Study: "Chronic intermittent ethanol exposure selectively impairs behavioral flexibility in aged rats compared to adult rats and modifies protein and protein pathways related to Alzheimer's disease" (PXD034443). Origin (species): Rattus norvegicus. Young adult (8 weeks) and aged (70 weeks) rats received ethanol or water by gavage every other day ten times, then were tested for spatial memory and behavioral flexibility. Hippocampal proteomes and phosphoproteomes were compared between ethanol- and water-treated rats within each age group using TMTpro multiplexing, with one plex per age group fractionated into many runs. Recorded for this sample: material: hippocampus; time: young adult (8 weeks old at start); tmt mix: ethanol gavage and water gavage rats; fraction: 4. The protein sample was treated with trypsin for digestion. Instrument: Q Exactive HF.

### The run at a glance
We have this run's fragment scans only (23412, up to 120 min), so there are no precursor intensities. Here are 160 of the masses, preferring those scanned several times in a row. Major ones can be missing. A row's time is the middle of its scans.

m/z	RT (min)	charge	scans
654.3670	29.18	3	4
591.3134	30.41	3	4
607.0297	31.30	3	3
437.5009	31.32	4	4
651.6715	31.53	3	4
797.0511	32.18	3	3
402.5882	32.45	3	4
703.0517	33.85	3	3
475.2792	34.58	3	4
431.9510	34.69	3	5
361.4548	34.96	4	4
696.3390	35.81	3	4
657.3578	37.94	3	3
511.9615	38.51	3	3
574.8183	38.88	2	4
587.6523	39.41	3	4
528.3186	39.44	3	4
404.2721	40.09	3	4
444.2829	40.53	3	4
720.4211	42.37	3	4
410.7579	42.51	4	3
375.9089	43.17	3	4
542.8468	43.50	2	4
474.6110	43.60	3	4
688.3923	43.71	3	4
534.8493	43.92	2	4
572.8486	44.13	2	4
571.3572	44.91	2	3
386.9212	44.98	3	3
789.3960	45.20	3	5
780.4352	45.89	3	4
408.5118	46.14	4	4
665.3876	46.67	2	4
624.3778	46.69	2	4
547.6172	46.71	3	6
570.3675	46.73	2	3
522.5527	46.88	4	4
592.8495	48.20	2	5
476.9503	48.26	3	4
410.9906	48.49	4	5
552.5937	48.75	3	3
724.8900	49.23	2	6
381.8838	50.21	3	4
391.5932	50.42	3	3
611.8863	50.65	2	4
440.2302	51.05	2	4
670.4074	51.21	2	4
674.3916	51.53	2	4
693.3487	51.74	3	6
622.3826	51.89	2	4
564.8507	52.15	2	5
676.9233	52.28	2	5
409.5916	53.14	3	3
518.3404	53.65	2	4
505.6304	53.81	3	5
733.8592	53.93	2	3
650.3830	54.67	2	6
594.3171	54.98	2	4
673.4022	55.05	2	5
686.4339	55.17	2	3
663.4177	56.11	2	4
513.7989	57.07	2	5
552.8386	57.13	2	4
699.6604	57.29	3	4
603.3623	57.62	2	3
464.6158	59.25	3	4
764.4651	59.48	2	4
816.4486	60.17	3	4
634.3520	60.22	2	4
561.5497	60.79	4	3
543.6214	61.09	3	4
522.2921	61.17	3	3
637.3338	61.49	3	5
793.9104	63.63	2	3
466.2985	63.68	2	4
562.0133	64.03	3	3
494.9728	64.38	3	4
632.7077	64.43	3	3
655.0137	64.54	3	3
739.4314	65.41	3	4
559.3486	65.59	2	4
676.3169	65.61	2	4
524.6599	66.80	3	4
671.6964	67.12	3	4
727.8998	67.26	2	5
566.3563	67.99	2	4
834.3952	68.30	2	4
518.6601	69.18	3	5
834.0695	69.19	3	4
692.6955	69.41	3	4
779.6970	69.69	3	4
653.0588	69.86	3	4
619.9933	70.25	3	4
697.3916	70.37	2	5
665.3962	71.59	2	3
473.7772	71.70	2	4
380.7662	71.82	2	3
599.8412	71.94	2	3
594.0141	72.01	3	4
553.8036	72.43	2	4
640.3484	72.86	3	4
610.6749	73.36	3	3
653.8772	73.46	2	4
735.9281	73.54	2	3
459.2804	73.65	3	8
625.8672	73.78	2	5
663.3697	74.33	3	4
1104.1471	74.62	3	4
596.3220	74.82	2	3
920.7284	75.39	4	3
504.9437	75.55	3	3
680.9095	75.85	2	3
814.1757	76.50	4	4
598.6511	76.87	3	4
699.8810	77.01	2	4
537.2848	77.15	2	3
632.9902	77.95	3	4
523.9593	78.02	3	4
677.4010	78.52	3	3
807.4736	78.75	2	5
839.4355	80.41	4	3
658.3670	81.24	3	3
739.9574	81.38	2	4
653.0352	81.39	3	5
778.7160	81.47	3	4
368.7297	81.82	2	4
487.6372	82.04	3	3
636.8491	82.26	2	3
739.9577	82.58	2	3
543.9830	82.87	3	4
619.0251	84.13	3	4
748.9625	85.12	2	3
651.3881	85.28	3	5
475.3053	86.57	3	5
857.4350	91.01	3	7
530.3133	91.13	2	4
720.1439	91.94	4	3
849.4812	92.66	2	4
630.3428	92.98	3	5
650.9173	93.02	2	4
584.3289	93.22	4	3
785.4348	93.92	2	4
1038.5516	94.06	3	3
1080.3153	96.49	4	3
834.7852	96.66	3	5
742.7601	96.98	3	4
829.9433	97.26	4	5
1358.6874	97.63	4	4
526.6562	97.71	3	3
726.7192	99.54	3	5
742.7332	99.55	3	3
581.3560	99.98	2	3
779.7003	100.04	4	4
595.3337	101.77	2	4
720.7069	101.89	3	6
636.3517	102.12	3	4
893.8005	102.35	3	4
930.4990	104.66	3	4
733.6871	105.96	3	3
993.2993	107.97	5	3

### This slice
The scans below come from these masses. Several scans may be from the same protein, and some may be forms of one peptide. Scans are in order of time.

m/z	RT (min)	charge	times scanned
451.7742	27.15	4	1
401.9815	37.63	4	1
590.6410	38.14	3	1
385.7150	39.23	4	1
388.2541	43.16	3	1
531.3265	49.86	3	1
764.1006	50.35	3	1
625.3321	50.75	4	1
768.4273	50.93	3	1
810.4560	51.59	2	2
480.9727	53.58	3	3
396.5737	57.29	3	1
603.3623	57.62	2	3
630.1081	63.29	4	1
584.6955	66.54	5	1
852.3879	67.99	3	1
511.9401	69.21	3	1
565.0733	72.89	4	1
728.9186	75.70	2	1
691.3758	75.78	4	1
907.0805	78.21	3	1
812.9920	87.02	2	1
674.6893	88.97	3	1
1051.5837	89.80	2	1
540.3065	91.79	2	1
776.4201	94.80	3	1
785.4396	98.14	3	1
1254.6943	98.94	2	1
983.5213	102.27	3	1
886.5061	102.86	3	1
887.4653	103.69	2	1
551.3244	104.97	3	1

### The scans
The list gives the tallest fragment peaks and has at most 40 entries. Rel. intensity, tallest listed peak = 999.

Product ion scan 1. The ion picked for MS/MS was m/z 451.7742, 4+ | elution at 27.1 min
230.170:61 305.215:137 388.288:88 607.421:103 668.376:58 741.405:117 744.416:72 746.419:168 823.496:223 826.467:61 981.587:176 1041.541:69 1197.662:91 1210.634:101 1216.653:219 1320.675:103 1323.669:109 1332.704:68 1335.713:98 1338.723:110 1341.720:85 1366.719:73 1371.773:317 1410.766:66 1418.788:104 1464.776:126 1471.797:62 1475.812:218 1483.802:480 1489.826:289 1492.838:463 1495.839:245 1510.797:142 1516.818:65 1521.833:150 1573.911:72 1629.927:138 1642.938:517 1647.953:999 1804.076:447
Peptide matches: {"[+304.2071]-K[+304.2071]EDTDRK[+304.2071]": "medium, 65%", "[+304.2071]-EK[+304.2071]DESRK[+304.2071]": "very low, 25%"}
More than one peptide fits the precursor and some of the fragments.
Peak assignments for the first candidate:
precursor	1804.076
y4	823.496
b3	981.587
cleaved tag	305.215
y2	607.421
b5	1197.662
b6-H2O^2	668.376

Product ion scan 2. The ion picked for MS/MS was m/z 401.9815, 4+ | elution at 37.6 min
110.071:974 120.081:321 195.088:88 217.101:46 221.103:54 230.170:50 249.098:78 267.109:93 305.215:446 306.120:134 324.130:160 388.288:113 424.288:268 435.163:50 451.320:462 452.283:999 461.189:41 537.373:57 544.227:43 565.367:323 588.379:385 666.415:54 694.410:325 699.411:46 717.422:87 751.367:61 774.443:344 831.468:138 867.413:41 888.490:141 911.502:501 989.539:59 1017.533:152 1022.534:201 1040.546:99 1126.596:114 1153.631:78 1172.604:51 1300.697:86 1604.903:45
Peptide matches: {"[+304.2071]-FLEHGEHK[+304.2071]": "high, 99%"}
Peak assignments:
b1	452.283
imm H	110.071
y5	911.502
y1	451.320
cleaved tag	305.215
y2	588.379
y4	774.443
b3	694.410
b2	565.367
imm F	120.081
a1	424.288
y6-H2O	1022.534
internal-EHG	324.130
b6	1017.533
b5	888.490
b4	831.468
internal-EHG-H2O	306.120
y6	1040.546
internal-EH	267.109
internal-HG	195.088
y3	717.422
y7	1153.631
internal-EH-H2O	249.098
a6	989.539
a2	537.373
a3	666.415
y3-H2O	699.411
precursor	1604.903
internal-HGEH	461.189

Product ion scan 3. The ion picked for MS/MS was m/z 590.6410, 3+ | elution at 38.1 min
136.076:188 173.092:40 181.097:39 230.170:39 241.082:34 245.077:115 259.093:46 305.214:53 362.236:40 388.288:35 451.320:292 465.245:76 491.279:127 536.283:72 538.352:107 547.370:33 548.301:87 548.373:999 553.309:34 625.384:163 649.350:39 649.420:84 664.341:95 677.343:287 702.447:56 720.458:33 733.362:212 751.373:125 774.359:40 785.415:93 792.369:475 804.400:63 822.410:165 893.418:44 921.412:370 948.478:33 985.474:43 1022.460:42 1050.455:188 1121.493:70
Peptide matches: {"[+304.2071]-GEGEDEEATPK[+304.2071]": "high, 99%"}
Peak assignments:
y2	548.373
b5	792.369
b6	921.412
y1	451.320
b4	677.343
b7	1050.455
b2	491.279
internal-ED	245.077
b3	548.301
y3	649.420
b8	1121.493
y4-H2O	702.447
cleaved tag	305.214
internal-EE	259.093
a6	893.418
a7	1022.460
b1	362.236
b5-H2O	774.359
internal-AT	173.092
a4	649.350
internal-EE-H2O	241.082
y4	720.458

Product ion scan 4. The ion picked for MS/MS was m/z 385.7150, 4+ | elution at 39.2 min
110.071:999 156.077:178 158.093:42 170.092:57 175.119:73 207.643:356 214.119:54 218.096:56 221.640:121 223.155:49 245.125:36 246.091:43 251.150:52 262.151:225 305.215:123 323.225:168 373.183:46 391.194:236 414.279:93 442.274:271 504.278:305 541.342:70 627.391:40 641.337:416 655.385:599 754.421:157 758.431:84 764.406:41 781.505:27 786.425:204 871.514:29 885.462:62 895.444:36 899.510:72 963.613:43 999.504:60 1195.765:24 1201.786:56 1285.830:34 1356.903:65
Peptide matches: {"[+304.2071]-HVNMLHIESR": "high, 99%"}
Peak assignments:
imm H	110.071
b3	655.385
y5	641.337
y4	504.278
b1	442.274
y3	391.194
y2	262.151
b4	786.425
y6	754.421
cleaved tag	305.215
b1^2	221.640
a1	414.279
a4	758.431
y1	175.119
b5	899.510
b2	541.342
y7	885.462
y8	999.504
internal-NM-CO	218.096
internal-VN	214.119
internal-LH	251.150
internal-LH-CO	223.155
y3-H2O	373.183
internal-NM	246.091
y1-NH3	158.093
a3	627.391
y2-NH3	245.125
a5	871.514

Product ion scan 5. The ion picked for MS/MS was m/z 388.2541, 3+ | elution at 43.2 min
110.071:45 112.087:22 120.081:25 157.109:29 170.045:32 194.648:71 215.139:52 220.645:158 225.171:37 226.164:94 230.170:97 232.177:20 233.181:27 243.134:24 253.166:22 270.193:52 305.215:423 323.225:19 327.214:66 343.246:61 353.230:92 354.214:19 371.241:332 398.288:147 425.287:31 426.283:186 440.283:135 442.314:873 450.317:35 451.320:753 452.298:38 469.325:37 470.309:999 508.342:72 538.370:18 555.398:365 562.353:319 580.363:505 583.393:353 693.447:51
Peptide matches: {"RLTVLEK[+304.2071]": "high, 99%"}
Peak assignments:
b4	470.309
a4	442.314
y1	451.320
y2	580.363
cleaved tag	305.215
a5	555.398
b5	583.393
b3	371.241
y2-H2O	562.353
y1^2	226.164
b3-H2O	353.230
a3	343.246
b2	270.193
internal-LT	215.139
y3	693.447
b4-H2O	452.298
internal-LE	243.134
imm R-NH3	112.087
b2-NH3	253.166
b3-NH3	354.214

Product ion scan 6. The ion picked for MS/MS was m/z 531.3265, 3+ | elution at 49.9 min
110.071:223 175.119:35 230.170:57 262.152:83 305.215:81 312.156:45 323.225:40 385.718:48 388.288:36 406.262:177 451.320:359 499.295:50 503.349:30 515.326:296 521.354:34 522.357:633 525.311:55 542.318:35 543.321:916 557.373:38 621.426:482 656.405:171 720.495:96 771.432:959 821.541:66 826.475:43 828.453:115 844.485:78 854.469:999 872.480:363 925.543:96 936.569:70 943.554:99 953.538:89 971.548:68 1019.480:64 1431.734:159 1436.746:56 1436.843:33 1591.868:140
Peptide matches: {"[+304.2071]-THIN[+0.9840]TVVAK[+304.2071]": "high, 99%"}
Peak assignments:
b5-H2O	854.469
b4	771.432
b2	543.321
y2	522.357
y3	621.426
b5	872.480
y1	451.320
a2	515.326
imm H	110.071
b1	406.262
b3	656.405
a6	943.554
y4	720.495
b6-H2O	953.538
cleaved tag	305.215
a5	844.485
y6	936.569
b6	971.548
y5	821.541
b2-H2O	525.311

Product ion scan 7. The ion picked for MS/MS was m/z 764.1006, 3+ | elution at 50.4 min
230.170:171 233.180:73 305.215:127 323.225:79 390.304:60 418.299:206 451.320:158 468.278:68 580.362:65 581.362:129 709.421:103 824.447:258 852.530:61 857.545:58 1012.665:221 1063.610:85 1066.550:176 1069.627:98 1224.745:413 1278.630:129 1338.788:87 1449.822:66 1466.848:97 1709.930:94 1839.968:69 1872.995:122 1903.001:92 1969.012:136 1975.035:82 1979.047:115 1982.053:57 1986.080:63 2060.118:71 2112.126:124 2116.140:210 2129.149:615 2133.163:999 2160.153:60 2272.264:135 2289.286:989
Peptide matches: {"[+304.2071]-LYQDQNPDK[+304.2071]EK[+304.2071]": "high, 99%"}
Peak assignments:
y5	1224.745
b4	824.447
y3	1012.665
b1	418.299
b6	1066.550
y1	451.320
b2	581.362
b8	1278.630
cleaved tag	305.215
y10	1872.995
b3	709.421
y7	1466.848
y9	1709.930
y6	1338.788
b10	1839.968
y7-NH3	1449.822
y2	580.362
a1	390.304

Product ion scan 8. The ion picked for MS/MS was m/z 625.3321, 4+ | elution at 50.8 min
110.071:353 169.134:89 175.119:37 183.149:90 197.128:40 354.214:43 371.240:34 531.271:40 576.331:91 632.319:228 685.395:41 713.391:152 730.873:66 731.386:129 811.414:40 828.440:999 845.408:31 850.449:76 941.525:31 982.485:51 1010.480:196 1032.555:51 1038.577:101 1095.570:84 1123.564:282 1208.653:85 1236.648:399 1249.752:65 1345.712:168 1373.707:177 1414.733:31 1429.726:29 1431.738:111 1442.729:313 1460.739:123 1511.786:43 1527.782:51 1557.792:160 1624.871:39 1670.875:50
Peptide matches: {"[+304.2071]-EAAHHC[+57.0215]LLHSPIPVTC[+57.0215]PVR": "high, 99%"}
Peak assignments:
y7	828.440
b8	1236.648
imm H	110.071
b10-H2O	1442.729
b7	1123.564
y5	632.319
b6	1010.480
b9	1373.707
a9	1345.712
b11	1557.792
b4	713.391
y6	731.386
b10	1460.739
y9	1038.577
b3	576.331
internal-PV-CO	169.134
a8	1208.653
a7	1095.570
b5	850.449
b10^2	730.873
a6	982.485
b12	1670.875
y3-NH3	354.214
a4	685.395
y7-NH3	811.414
internal-PV	197.128
y4	531.271
y1	175.119
y3	371.240
y8	941.525

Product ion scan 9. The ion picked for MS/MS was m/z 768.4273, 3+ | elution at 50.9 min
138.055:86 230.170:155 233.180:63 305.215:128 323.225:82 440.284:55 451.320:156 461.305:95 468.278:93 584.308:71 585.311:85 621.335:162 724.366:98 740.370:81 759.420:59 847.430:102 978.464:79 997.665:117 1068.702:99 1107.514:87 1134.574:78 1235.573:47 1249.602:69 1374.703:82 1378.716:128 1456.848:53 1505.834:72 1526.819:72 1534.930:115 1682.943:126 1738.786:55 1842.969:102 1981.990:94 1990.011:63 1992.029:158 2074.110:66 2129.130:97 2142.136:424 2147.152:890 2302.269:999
Peptide matches: {"[+304.2071]-GVC[+57.0215]PEMEQAGGK[+304.2071]K[+304.2071]": "high, 99%"}
Peak assignments:
b3	621.335
y1	451.320
cleaved tag	305.215
y10	1682.943
y4	997.665
y11	1842.969
b5	847.430
y5	1068.702
b2	461.305
b7	1107.514
b6	978.464
y8	1456.848
b8	1235.573

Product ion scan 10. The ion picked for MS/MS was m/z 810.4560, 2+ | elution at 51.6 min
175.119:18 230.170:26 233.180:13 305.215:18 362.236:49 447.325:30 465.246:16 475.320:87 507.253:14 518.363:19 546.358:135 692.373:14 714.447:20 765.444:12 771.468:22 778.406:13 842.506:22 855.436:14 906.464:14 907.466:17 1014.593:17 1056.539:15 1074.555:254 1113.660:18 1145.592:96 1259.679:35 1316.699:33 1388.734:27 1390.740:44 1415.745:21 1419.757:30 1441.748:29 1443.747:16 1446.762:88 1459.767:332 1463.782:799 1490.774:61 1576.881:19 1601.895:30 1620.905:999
Peptide matches: {"[+304.2071]-GLAPAGATAVSTGSR": "high, 99%"}
Peak assignments:
y12	1074.555
b3	546.358
y13	1145.592
b2	475.320
b1	362.236
a2	447.325
b7	842.506
b6	771.468
b5	714.447
a3	518.363
cleaved tag	305.215
b10	1113.660
y1	175.119
b9	1014.593
y12-H2O	1056.539
y5	507.253
y10	906.464
y8	778.406

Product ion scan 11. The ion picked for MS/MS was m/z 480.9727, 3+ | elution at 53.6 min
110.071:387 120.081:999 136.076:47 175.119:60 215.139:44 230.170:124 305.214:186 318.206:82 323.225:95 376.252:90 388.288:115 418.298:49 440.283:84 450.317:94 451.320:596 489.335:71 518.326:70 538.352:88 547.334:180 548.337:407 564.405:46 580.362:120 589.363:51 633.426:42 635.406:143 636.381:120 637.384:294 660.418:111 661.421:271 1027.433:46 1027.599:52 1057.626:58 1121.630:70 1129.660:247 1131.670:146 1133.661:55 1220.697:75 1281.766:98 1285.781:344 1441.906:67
Peptide matches: {"[+304.2071]-SRLESLK[+304.2071]": "very low, 35%"}
Peak assignments:
y1	451.320
b2	548.337
b3	661.421
cleaved tag	305.214
y2	564.405
a3	633.426

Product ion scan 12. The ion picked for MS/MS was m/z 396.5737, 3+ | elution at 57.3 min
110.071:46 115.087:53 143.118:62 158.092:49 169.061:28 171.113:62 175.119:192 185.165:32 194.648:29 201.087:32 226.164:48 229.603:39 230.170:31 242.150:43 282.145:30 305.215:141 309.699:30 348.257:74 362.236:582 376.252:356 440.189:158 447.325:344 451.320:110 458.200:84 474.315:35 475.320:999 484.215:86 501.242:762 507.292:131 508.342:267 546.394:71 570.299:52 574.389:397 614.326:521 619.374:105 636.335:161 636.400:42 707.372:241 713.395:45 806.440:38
Peptide matches: {"[+304.2071]-GIVIAT[-18.0106]GDR": "low, 60%", "[+304.2071]-GIVIATGD[-18.0106]R": "very low, 25%"}
The site of the modification is ambiguous.
Peak assignments for the first candidate:
b2	475.320
y5	501.242
b1	362.236
y6	614.326
b3	574.389
a2	447.325
y1	175.119
cleaved tag	305.215
y5-NH3	484.215
a3	546.394
y1-NH3	158.092
y7	713.395

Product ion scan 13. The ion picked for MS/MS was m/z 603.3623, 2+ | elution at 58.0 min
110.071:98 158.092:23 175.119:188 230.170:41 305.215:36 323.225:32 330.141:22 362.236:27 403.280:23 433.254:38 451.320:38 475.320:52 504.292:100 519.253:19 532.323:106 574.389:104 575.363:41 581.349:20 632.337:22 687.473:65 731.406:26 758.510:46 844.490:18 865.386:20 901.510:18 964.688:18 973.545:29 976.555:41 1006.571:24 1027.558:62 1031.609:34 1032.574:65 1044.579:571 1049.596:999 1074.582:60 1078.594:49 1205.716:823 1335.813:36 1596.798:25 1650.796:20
Peptide matches: {"[+304.2071]-GIVIATGDR": "high, 99%"}
Peak assignments:
precursor	1205.716
y1	175.119
b3	574.389
b4	687.473
b2	475.320
b5	758.510
cleaved tag	305.215
b8	1031.609
b1	362.236
y7	731.406
y1-NH3	158.092
y3-NH3	330.141
y6	632.337
y5	519.253
y8	844.490

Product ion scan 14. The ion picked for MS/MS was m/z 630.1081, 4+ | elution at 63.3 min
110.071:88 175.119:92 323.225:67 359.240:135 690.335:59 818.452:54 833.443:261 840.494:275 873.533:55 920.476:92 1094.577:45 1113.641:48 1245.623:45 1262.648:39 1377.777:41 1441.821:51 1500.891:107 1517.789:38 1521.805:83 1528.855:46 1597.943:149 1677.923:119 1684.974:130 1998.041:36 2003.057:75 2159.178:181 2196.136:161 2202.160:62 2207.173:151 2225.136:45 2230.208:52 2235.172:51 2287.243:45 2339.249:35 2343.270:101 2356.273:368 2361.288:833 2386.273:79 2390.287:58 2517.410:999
Peptide matches: {"[+304.2071]-REQDSPPMK[+304.2071]PGVLDAIR": "high, 99%"}
Peak assignments:
precursor	2517.410
y8	840.494
b4	833.443
b14	2159.178
y12	1597.943
y3	359.240
y13	1684.974
b9	1677.923
y11	1500.891
y1	175.119
b5	920.476
b15	2230.208
b8	1245.623

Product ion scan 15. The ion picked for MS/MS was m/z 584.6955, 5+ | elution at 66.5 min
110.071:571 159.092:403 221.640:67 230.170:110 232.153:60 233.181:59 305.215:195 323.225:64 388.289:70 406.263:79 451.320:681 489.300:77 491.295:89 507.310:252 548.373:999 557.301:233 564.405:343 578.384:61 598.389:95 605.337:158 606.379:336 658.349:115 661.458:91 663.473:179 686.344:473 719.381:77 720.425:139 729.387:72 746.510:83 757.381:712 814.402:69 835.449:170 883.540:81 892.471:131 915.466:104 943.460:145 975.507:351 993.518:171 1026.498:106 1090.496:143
Peptide matches: {"[+304.2071]-WNNTPM[+15.9949]DEALHFGHHDVFK[+304.2071]": "fairly high, 90%"}
Peak assignments:
y1	451.320
imm H	110.071
imm W	159.092
cleaved tag	305.215
b2	605.337
y2	598.389
b1	491.295
b3	719.381
Probably co-isolated: [+304.2071]-HDEAWM[+15.9949]VLK[+304.2071], charge 3, m/z 584.99; its peaks: b2 557.301, y2 564.405, y3 663.473, b3 686.344, b4 757.381, b5 943.460, b6 1090.496

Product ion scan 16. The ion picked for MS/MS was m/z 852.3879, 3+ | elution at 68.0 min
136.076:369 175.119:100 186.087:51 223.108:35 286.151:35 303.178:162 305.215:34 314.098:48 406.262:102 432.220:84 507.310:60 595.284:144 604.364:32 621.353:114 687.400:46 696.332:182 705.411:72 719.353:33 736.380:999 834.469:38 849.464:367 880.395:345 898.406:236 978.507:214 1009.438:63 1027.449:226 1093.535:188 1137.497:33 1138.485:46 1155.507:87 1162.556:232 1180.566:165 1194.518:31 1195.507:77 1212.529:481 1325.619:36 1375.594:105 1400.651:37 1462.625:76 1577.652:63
Peptide matches: {"[+304.2071]-TTNDLEDSYGQEW[+15.9949]TYEQR": "fairly high, 90%"}
Peak assignments:
b4	736.380
y9	1212.529
imm Y	136.076
b5	849.464
y6-H2O	880.395
y6	898.406
b8-H2O	1162.556
y7	1027.449
b6	978.507
b7	1093.535
y5	696.332
b8	1180.566
y2	303.178
y4	595.284
b3	621.353
y10	1375.594
b1	406.262
y1	175.119
y8	1155.507
y3	432.220
y9-NH3	1195.507
y11	1462.625
y12	1577.652
y7-H2O	1009.438
b2	507.310
internal-GQ	186.087
y8-NH3	1138.485
b10	1400.651
b9-H2O	1325.619
y2-NH3	286.151
cleaved tag	305.215
y8-H2O	1137.497
b4-NH3	719.353
y9-H2O	1194.518

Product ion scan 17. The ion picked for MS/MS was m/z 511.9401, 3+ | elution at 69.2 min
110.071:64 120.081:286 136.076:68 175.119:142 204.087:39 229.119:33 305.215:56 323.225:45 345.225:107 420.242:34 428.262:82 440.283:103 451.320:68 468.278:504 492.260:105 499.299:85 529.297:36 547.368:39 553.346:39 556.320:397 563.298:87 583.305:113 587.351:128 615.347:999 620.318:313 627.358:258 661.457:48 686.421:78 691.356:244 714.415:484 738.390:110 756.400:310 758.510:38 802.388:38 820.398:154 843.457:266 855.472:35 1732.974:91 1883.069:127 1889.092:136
Peptide matches: {"[+304.2071]-YFVEAGAM[+15.9949]AVR": "high, 99%"}
Peak assignments:
b2	615.347
b1	468.278
b3	714.415
y6-CH4SO	556.320
y6	620.318
y8-CH4SO	756.400
imm F	120.081
b4	843.457
y7-CH4SO	627.358
y7	691.356
y8	820.398
y1	175.119
a2	587.351
y3	345.225
y4	492.260
a1	440.283
y5	563.298
y5-CH4SO	499.299
y4-CH4SO	428.262
a3	686.421
imm Y	136.076
cleaved tag	305.215
y8-H2O	802.388
y9-CH4SO	855.472
internal-VE	229.119

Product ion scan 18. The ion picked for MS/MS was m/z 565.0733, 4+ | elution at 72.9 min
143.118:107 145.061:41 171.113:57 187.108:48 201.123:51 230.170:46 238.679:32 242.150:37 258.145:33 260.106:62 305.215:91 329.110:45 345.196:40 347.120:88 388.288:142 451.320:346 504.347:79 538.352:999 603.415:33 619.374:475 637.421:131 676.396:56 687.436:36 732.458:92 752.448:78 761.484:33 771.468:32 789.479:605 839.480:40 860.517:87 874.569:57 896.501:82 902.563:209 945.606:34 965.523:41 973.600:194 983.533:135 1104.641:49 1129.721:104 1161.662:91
Peptide matches: {"K[+304.2071]ADIGIAMGISGSDVSK[+304.2071]": "high, 99%"}
Peak assignments:
y2	538.352
b5	789.479
b3	619.374
y1	451.320
b6	902.563
b7	973.600
y7	983.533
y3	637.421
internal-IG-CO	143.118
b4	732.458
cleaved tag	305.215
b9	1161.662
internal-SGSD	347.120
y6	896.501
b2	504.347
y4	752.448
internal-AMG	260.106
a6	874.569
internal-IG	171.113
internal-IS	201.123
b8	1104.641
internal-VS	187.108
internal-SG	145.061
y7-H2O	965.523
y5	839.480
internal-GIA	242.150
a7	945.606
a5	761.484
internal-GIS	258.145
b5-H2O	771.468

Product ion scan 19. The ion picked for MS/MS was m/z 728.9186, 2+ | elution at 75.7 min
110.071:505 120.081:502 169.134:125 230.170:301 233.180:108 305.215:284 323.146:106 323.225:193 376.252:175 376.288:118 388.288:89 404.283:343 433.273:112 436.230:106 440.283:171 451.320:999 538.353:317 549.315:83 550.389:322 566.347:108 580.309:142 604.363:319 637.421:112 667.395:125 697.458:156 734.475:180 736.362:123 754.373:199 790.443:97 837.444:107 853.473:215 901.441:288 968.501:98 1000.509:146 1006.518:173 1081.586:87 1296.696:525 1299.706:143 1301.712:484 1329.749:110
Peptide matches: {"[+304.2071]-ALDWTDK[+304.2071]": "high, 99%"}
Peak assignments:
y1	451.320
b3	604.363
cleaved tag	305.215
y4	853.473
b1	376.252
b6	1006.518
y3	667.395
y2	566.347
y5	968.501
b4	790.443
y6	1081.586

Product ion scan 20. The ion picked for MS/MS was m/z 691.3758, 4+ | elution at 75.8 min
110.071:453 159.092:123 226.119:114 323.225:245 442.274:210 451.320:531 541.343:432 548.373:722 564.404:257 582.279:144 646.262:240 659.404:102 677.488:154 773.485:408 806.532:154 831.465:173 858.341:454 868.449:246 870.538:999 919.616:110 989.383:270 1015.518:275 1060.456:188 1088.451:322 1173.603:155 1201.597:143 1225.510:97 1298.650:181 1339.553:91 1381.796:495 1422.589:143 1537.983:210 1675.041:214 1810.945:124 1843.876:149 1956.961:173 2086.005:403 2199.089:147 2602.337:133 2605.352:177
Peptide matches: {"[+304.2071]-C[+57.0215]DVRDPDMVHNTVLELIK[+304.2071]": "fairly high, 85%"}
Peak assignments:
y1	451.320
imm H	110.071
b15	2086.005
y2	564.404
b14	1956.961
y4	806.532
y3	677.488
b13	1843.876
b16	2199.089
b12^3	582.279
y5	919.616
Probably co-isolated: [+304.2071]-HVPDDFWPPQPK[+304.2071], charge 3, m/z 691.05; its peaks: b2 541.343, y2 548.373, y4 773.485, b5 868.449, y5 870.538, b6 1015.518, b7 1201.597, b8 1298.650

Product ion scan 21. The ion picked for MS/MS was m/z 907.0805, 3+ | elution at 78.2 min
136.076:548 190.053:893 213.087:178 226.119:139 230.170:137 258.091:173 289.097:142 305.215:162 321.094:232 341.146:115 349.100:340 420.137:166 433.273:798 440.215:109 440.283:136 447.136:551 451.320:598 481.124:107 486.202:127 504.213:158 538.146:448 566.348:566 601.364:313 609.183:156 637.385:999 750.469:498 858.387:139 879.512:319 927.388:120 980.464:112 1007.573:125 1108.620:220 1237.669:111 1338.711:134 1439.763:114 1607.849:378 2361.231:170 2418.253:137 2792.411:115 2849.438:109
Peptide matches: {"[+42.0106]-M[+15.9949]MC[+57.0215]GAPSATM[+15.9949]PATTETQEIADK[+304.2071]": "fairly high, 95%"}
Peak assignments:
y3	637.385
b1	190.053
y1	451.320
y2	566.348
y4	750.469
b4	538.146
y12	1607.849
internal-MC[+57.0215]G	349.100
y5	879.512
b2	321.094
y7	1108.620
internal-MC[+57.0215]GA	420.137
cleaved tag	305.215
internal-PSATM[+15.9949]	504.213
b5	609.183
internal-C[+57.0215]GA	289.097
internal-GAP	226.119
y9	1338.711
y6	1007.573
y10	1439.763
y8	1237.669
b3	481.124

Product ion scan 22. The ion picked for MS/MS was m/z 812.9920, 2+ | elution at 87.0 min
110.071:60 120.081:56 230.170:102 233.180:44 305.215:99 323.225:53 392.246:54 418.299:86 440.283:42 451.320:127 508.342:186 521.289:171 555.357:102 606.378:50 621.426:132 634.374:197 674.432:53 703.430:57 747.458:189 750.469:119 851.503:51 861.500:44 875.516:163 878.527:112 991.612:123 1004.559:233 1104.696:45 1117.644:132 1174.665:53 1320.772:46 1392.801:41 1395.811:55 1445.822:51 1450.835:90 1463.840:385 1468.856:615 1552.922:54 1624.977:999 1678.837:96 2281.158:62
Peptide matches: {"[+304.2071]-SEILQELGK[+304.2071]": "high, 99%"}
Peak assignments:
precursor	1624.977
b6	1004.559
b3	634.374
b4	747.458
y2	508.342
b2	521.289
b5	875.516
b7	1117.644
y3	621.426
y1	451.320
y6	991.612
y4	750.469
y5	878.527
cleaved tag	305.215
b1	392.246
b8	1174.665
a3	606.378
y7	1104.696
y5-NH3	861.500

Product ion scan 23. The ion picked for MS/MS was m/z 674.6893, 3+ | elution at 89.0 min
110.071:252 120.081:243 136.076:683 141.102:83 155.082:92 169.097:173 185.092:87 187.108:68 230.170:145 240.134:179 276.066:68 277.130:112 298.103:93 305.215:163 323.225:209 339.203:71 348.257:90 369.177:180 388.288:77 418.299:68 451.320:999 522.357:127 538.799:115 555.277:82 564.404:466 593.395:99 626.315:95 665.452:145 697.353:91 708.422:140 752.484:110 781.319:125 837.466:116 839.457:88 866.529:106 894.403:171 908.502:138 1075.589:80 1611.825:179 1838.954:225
Peptide matches: {"YTDC[+57.0215]LQLYVNSTLK[+304.2071]": "high, 99%"}
Peak assignments:
y1	451.320
imm Y	136.076
y2	564.404
b7	894.403
cleaved tag	305.215
y3	665.452
b6	781.319
y4	752.484
y5	866.529
internal-DC[+57.0215]	276.066

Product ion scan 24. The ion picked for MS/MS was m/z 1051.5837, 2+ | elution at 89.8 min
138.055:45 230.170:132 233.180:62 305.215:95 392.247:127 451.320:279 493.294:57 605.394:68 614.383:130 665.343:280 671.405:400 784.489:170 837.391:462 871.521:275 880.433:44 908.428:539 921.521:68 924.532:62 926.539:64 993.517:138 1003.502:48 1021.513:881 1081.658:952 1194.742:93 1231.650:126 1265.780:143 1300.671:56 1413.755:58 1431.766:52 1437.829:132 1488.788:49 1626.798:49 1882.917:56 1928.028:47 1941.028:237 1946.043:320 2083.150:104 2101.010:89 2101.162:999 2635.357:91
Peptide matches: {"[+304.2071]-STGDGDALPLSLGYK[+304.2071]": "high, 99%"}
Peak assignments:
y7	1081.658
b8	1021.513
b7	908.428
b6	837.391
y3	671.405
b4	665.343
y1	451.320
y5	871.521
y4	784.489
y9	1265.780
a8	993.517
y11	1437.829
y2	614.383
b1	392.247
b10	1231.650
cleaved tag	305.215
y8	1194.742
b12-H2O	1413.755
b2	493.294
b11-H2O	1300.671
b12	1431.766
b13	1488.788
b8-H2O	1003.502
a7	880.433

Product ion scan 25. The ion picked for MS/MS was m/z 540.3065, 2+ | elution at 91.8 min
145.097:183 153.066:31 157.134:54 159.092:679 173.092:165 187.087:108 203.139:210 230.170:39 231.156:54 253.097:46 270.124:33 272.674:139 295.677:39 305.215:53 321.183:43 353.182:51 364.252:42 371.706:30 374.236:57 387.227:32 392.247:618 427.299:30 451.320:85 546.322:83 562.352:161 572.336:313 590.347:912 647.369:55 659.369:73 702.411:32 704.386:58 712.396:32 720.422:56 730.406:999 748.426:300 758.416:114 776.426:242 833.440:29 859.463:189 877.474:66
Peptide matches: {"[+304.2071]-SPTWTAL": "fairly high, 90%"}
Peak assignments:
b3	590.347
imm W	159.092
b1	392.247
b3-H2O	572.336
a4	748.426
b4	776.426
y2	203.139
b5-H2O	859.463
internal-TA-CO	145.097
internal-TA	173.092
a3	562.352
b4-H2O	758.416
b5	877.474
cleaved tag	305.215
a1	364.252

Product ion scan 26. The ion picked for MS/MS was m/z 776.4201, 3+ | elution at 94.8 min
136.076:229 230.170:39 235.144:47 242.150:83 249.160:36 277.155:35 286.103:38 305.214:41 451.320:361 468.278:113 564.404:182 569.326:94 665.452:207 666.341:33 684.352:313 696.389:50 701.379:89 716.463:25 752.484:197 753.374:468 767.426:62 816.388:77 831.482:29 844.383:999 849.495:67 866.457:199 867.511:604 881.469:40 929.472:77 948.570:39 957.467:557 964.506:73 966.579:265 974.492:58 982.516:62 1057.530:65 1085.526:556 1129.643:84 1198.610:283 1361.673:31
Compared with scan 23, the neutral mass is about 305.19 Da heavier. The peaks in common include that scan's y1, y2, y3 and y4.
Peptide matches: {"[+304.2071]-YTDC[+57.0215]LQLYVN[+0.9840]STLK[+304.2071]": "high, 99%"}
Peak assignments:
b4	844.383
y5	867.511
b5	957.467
b6	1085.526
y1	451.320
b3	684.352
b7	1198.610
y6	966.579
imm Y	136.076
y3	665.452
y4	752.484
y2	564.404
b1	468.278
b2	569.326
y7	1129.643
internal-LQ	242.150
a5	929.472
a4	816.388
y5-H2O	849.495
a6	1057.530
cleaved tag	305.214
y6-H2O	948.570
internal-LY-CO	249.160
internal-LY	277.155
b3-H2O	666.341
b8	1361.673

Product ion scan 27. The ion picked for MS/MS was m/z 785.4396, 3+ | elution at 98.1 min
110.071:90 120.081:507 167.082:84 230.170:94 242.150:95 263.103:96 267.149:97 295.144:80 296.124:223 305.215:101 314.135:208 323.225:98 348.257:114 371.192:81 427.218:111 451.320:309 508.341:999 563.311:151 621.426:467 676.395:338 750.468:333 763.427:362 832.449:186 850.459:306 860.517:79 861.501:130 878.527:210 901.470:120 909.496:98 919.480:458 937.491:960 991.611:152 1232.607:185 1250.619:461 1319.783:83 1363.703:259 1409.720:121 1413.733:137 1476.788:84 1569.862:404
Against scan 22, the neutral mass is about 729.33 Da heavier. Shared peaks include scan 22's y1, y2, y3, y4, y5 and y6. Shifted by that mass: scan 22's b2 to 1250.619 (b11 here), b3 to 1363.703 (b12 here), b4 to 1476.788 (b13 here).
Peptide matches: {"[+304.2071]-GSGGLSSSPSEILQELGK[+304.2071]": "high, 99%"}
Peak assignments:
y2	508.341
b8	937.491
y3	621.426
b11	1250.619
b8-H2O	919.480
b6	763.427
b5	676.395
y4	750.468
y1	451.320
b7	850.459
b12	1363.703
internal-PSE-H2O	296.124
y5	878.527
internal-PSE	314.135
b7-H2O	832.449
b11-H2O	1232.607
y6	991.611
b4	563.311
y5-NH3	861.501
internal-PSEI	427.218
cleaved tag	305.215
a8	909.496
internal-LQ	242.150
b13	1476.788
internal-LQE	371.192
y5-H2O	860.517

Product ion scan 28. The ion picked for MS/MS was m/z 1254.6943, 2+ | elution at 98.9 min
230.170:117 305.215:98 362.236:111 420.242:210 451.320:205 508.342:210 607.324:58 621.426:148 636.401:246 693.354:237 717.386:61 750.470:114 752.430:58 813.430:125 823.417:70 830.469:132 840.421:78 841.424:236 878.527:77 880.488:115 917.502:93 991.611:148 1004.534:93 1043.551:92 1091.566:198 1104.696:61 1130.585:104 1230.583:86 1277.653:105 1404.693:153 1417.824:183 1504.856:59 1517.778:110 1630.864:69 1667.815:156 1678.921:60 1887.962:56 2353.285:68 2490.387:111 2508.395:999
Against scan 27, this peptide measures about 154.08 Da heavier. The peaks in common include that scan's y1, y2, y3, y4, y5 and y6. Moved by the same mass: that scan's b4 to 717.386 (b6 here), b5 to 830.469 (b7 here), b6 to 917.502 (b8 here), b7 to 1004.534 (b9 here), b8 to 1091.566 (b10 here).
Peptide matches: {"[+304.2071]-GPGSGGLSSSPSEILQELGK[+304.2071]": "high, 99%"}
Peak assignments:
precursor	2508.395
y2	508.342
y1	451.320
b10	1091.566
y10	1417.824
b13	1404.693
y3	621.426
y6	991.611
b7	830.469
y4	750.470
b1	362.236
b14	1517.778
cleaved tag	305.215
b9	1004.534
b8	917.502
y5	878.527
b15	1630.864
b6	717.386
y7	1104.696
y13	1678.921
y11	1504.856
b17	1887.962

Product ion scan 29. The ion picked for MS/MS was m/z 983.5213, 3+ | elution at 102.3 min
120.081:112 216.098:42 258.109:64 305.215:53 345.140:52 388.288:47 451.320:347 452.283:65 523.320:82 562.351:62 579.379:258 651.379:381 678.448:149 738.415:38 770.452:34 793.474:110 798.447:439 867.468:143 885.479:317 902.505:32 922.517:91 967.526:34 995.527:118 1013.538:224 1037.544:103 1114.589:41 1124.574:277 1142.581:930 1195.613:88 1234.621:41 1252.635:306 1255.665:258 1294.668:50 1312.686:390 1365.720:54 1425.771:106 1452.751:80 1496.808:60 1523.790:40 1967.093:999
Peptide matches: {"[+304.2071]-FAQFSQEIGLASLGASDEDVQK[+304.2071]": "high, 99%"}
Peak assignments:
b7	1142.581
b4	798.447
b9	1312.686
b3	651.379
y1	451.320
b5	885.479
y9	1252.635
y7	1124.574
y2	579.379
b8	1255.665
b6	1013.538
y3	678.448
b5-H2O	867.468
b6-H2O	995.527
imm F	120.081
y4	793.474
b10	1425.771
y6	1037.544
y5	922.517
y8	1195.613
b2	523.320
y11	1452.751
b1	452.283
internal-QE	258.109
y2-NH3	562.351
b11	1496.808
y10	1365.720
cleaved tag	305.215
internal-SQE	345.140
b9-H2O	1294.668
internal-SQ	216.098
a7	1114.589
y9-H2O	1234.621
y12	1523.790
a4	770.452

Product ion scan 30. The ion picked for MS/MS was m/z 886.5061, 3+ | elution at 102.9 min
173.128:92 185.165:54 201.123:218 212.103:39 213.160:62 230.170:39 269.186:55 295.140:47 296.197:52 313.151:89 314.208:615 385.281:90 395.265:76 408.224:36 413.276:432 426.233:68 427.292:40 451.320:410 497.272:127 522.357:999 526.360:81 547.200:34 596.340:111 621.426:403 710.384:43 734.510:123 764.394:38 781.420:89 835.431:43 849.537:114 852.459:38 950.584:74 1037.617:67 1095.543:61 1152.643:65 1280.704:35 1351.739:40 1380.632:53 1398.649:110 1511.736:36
Peptide matches: {"SLLVIPNTLAVNAAQDSTDLVAK[+304.2071]": "high, 99%"}
Peak assignments:
y2	522.357
b3	314.208
b4	413.276
y1	451.320
y3	621.426
b2	201.123
internal-PNTLA	497.272
y4	734.510
y5	849.537
internal-PNTLAV	596.340
a2	173.128
a4	385.281
internal-PNT	313.151
b5	526.360
b4-H2O	395.265
y6	950.584
internal-IPNT	426.233
y7	1037.617
y8	1152.643
internal-LV	213.160
internal-LV-CO	185.165
b3-H2O	296.197
internal-PNT-H2O	295.140
y10	1351.739
internal-PN	212.103
y9	1280.704

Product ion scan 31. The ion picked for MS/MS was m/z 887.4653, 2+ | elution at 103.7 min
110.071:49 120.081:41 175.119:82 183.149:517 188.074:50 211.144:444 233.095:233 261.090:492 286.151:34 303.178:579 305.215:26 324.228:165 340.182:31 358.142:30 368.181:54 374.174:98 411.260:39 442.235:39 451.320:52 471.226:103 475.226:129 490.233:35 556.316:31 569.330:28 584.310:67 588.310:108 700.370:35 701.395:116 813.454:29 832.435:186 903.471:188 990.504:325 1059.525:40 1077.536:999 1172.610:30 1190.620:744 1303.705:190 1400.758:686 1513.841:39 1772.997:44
Peptide matches: {"MELPIISSAMLIGDQR": "high, 99%"}
Peak assignments:
y10	1077.536
y11	1190.620
y13	1400.758
y2	303.178
internal-LP-CO	183.149
b2	261.090
internal-LP	211.144
y9	990.504
a2	233.095
y12	1303.705
y8	903.471
y7	832.435
internal-LPI	324.228
y4	475.226
y6	701.395
y5	588.310
b4	471.226
b3	374.174
y1	175.119
b5	584.310
y10-H2O	1059.525
internal-PIIS	411.260
y14	1513.841
y2-NH3	286.151
a5	556.316
y11-H2O	1172.610
internal-PIISSA	569.330

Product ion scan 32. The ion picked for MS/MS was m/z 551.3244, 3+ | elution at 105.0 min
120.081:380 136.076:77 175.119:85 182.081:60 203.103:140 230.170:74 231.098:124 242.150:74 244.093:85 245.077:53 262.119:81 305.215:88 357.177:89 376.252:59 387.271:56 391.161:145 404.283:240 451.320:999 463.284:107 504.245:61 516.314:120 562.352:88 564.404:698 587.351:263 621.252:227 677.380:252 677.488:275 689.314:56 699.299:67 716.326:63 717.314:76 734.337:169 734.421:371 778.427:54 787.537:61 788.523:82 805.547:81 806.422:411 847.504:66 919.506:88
Peptide matches: {"TEFNELIQLLK[+304.2071]": "high, 99%"}
Peak assignments:
y1	451.320
y2	564.404
imm F	120.081
y3	677.488
b5	621.252
b6	734.337
internal-EFN	391.161
a2	203.103
b2	231.098
internal-NEL	357.177
cleaved tag	305.215
internal-NE	244.093
y4-NH3	788.523
y4	805.547
internal-FN	262.119
b6-NH3	717.314
internal-IQ	242.150
b6-H2O	716.326
y4-H2O	787.537
internal-FNEL	504.245

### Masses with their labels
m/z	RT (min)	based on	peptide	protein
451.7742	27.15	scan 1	[+304.2071]-K[+304.2071]EDTDRK[+304.2071] (uncertain)	Grm7, if the peptide is right
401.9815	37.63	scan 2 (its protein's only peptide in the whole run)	[+304.2071]-FLEHGEHK[+304.2071]	Mpp3 (rests on one peptide)
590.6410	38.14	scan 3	[+304.2071]-GEGEDEEATPK[+304.2071]	a variant or close relative of Rtn1
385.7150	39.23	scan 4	[+304.2071]-HVNMLHIESR	Tph2
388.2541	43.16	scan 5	RLTVLEK[+304.2071]	Acsbg1
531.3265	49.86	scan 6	[+304.2071]-THIN[+0.9840]TVVAK[+304.2071]	Rtn1
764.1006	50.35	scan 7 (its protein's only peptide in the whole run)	[+304.2071]-LYQDQNPDK[+304.2071]EK[+304.2071]	Gna14 (rests on one peptide)
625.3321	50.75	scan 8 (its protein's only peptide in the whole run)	[+304.2071]-EAAHHC[+57.0215]LLHSPIPVTC[+57.0215]PVR	Abhd10 (rests on one peptide)
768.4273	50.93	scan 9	[+304.2071]-GVC[+57.0215]PEMEQAGGK[+304.2071]K[+304.2071]	Grm7
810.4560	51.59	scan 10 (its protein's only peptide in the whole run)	[+304.2071]-GLAPAGATAVSTGSR	Pnma8b (rests on one peptide)
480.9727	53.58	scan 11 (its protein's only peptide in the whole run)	[+304.2071]-SRLESLK[+304.2071] (only a guess)	Pdzrn4, if the peptide is right (rests on one peptide)
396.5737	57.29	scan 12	[+304.2071]-GIVIAT[-18.0106]GDR (site uncertain)	Atp1a2
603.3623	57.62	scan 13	[+304.2071]-GIVIATGDR	Atp1a2
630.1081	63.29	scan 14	[+304.2071]-REQDSPPMK[+304.2071]PGVLDAIR	Rtn1
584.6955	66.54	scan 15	[+304.2071]-WNNTPM[+15.9949]DEALHFGHHDVFK[+304.2071]	Gls
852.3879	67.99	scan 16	[+304.2071]-TTNDLEDSYGQEW[+15.9949]TYEQR	Atp1a2
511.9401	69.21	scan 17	[+304.2071]-YFVEAGAM[+15.9949]AVR	Tcp1
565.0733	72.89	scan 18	K[+304.2071]ADIGIAMGISGSDVSK[+304.2071]	Atp1a2
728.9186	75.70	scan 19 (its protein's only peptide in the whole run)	[+304.2071]-ALDWTDK[+304.2071]	Pdcd2l (rests on one peptide)
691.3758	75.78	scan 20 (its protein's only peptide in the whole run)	[+304.2071]-C[+57.0215]DVRDPDMVHNTVLELIK[+304.2071]	Decr1 (rests on one peptide)
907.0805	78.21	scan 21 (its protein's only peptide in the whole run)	[+42.0106]-M[+15.9949]MC[+57.0215]GAPSATM[+15.9949]PATTETQEIADK[+304.2071]	Cstb (rests on one peptide)
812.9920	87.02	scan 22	[+304.2071]-SEILQELGK[+304.2071]	Gls
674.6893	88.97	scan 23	YTDC[+57.0215]LQLYVNSTLK[+304.2071]	Rtn1
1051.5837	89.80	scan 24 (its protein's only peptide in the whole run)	[+304.2071]-STGDGDALPLSLGYK[+304.2071]	Mvd (rests on one peptide)
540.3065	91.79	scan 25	[+304.2071]-SPTWTAL	Atp1a2
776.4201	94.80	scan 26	[+304.2071]-YTDC[+57.0215]LQLYVN[+0.9840]STLK[+304.2071]	Rtn1
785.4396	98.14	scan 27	[+304.2071]-GSGGLSSSPSEILQELGK[+304.2071]	Gls
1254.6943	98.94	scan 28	[+304.2071]-GPGSGGLSSSPSEILQELGK[+304.2071]	Gls
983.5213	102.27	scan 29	[+304.2071]-FAQFSQEIGLASLGASDEDVQK[+304.2071]	Tph2
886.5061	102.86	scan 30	SLLVIPNTLAVNAAQDSTDLVAK[+304.2071]	Tcp1
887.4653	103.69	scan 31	MELPIISSAMLIGDQR	Acsbg1
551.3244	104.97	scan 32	TEFNELIQLLK[+304.2071]	Tph2

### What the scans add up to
- Scans 3, 6, 14, 23 and 26: 4 peptides of Reticulon-1 (Rtn1, Q64548) or of its close relatives.
- Scans 4, 29 and 32: 3 peptides of Tryptophan 5-hydroxylase 2 (Tph2, Q8CGU9). These scans cover residues 83-92, 112-122 and 327-348 of its 485 residues.
- Scans 5 and 31: 2 peptides of Long-chain-fatty-acid--CoA ligase ACSBG1 (Acsbg1, Q924N5). These scans cover residues 586-601 and 701-707 of its 721 residues.
- Scans 12, 13, 16, 18 and 25: 4 peptides of Sodium/potassium-transporting ATPase subunit alpha-2 (Atp1a2, P06686). These scans cover residues 254-262, 413-419, 724-740 and 891-908 of its 1020 residues.
- Scans 15, 22, 27 and 28: 4 peptides of Glutaminase kidney isoform, mitochondrial (Gls, P13264). These scans cover residues 66-85 and 624-642 of its 674 residues.
- Scans 17 and 30: 2 peptides of T-complex protein 1 subunit alpha (Tcp1, P28480). These scans cover residues 299-309 and 444-466 of its 556 residues.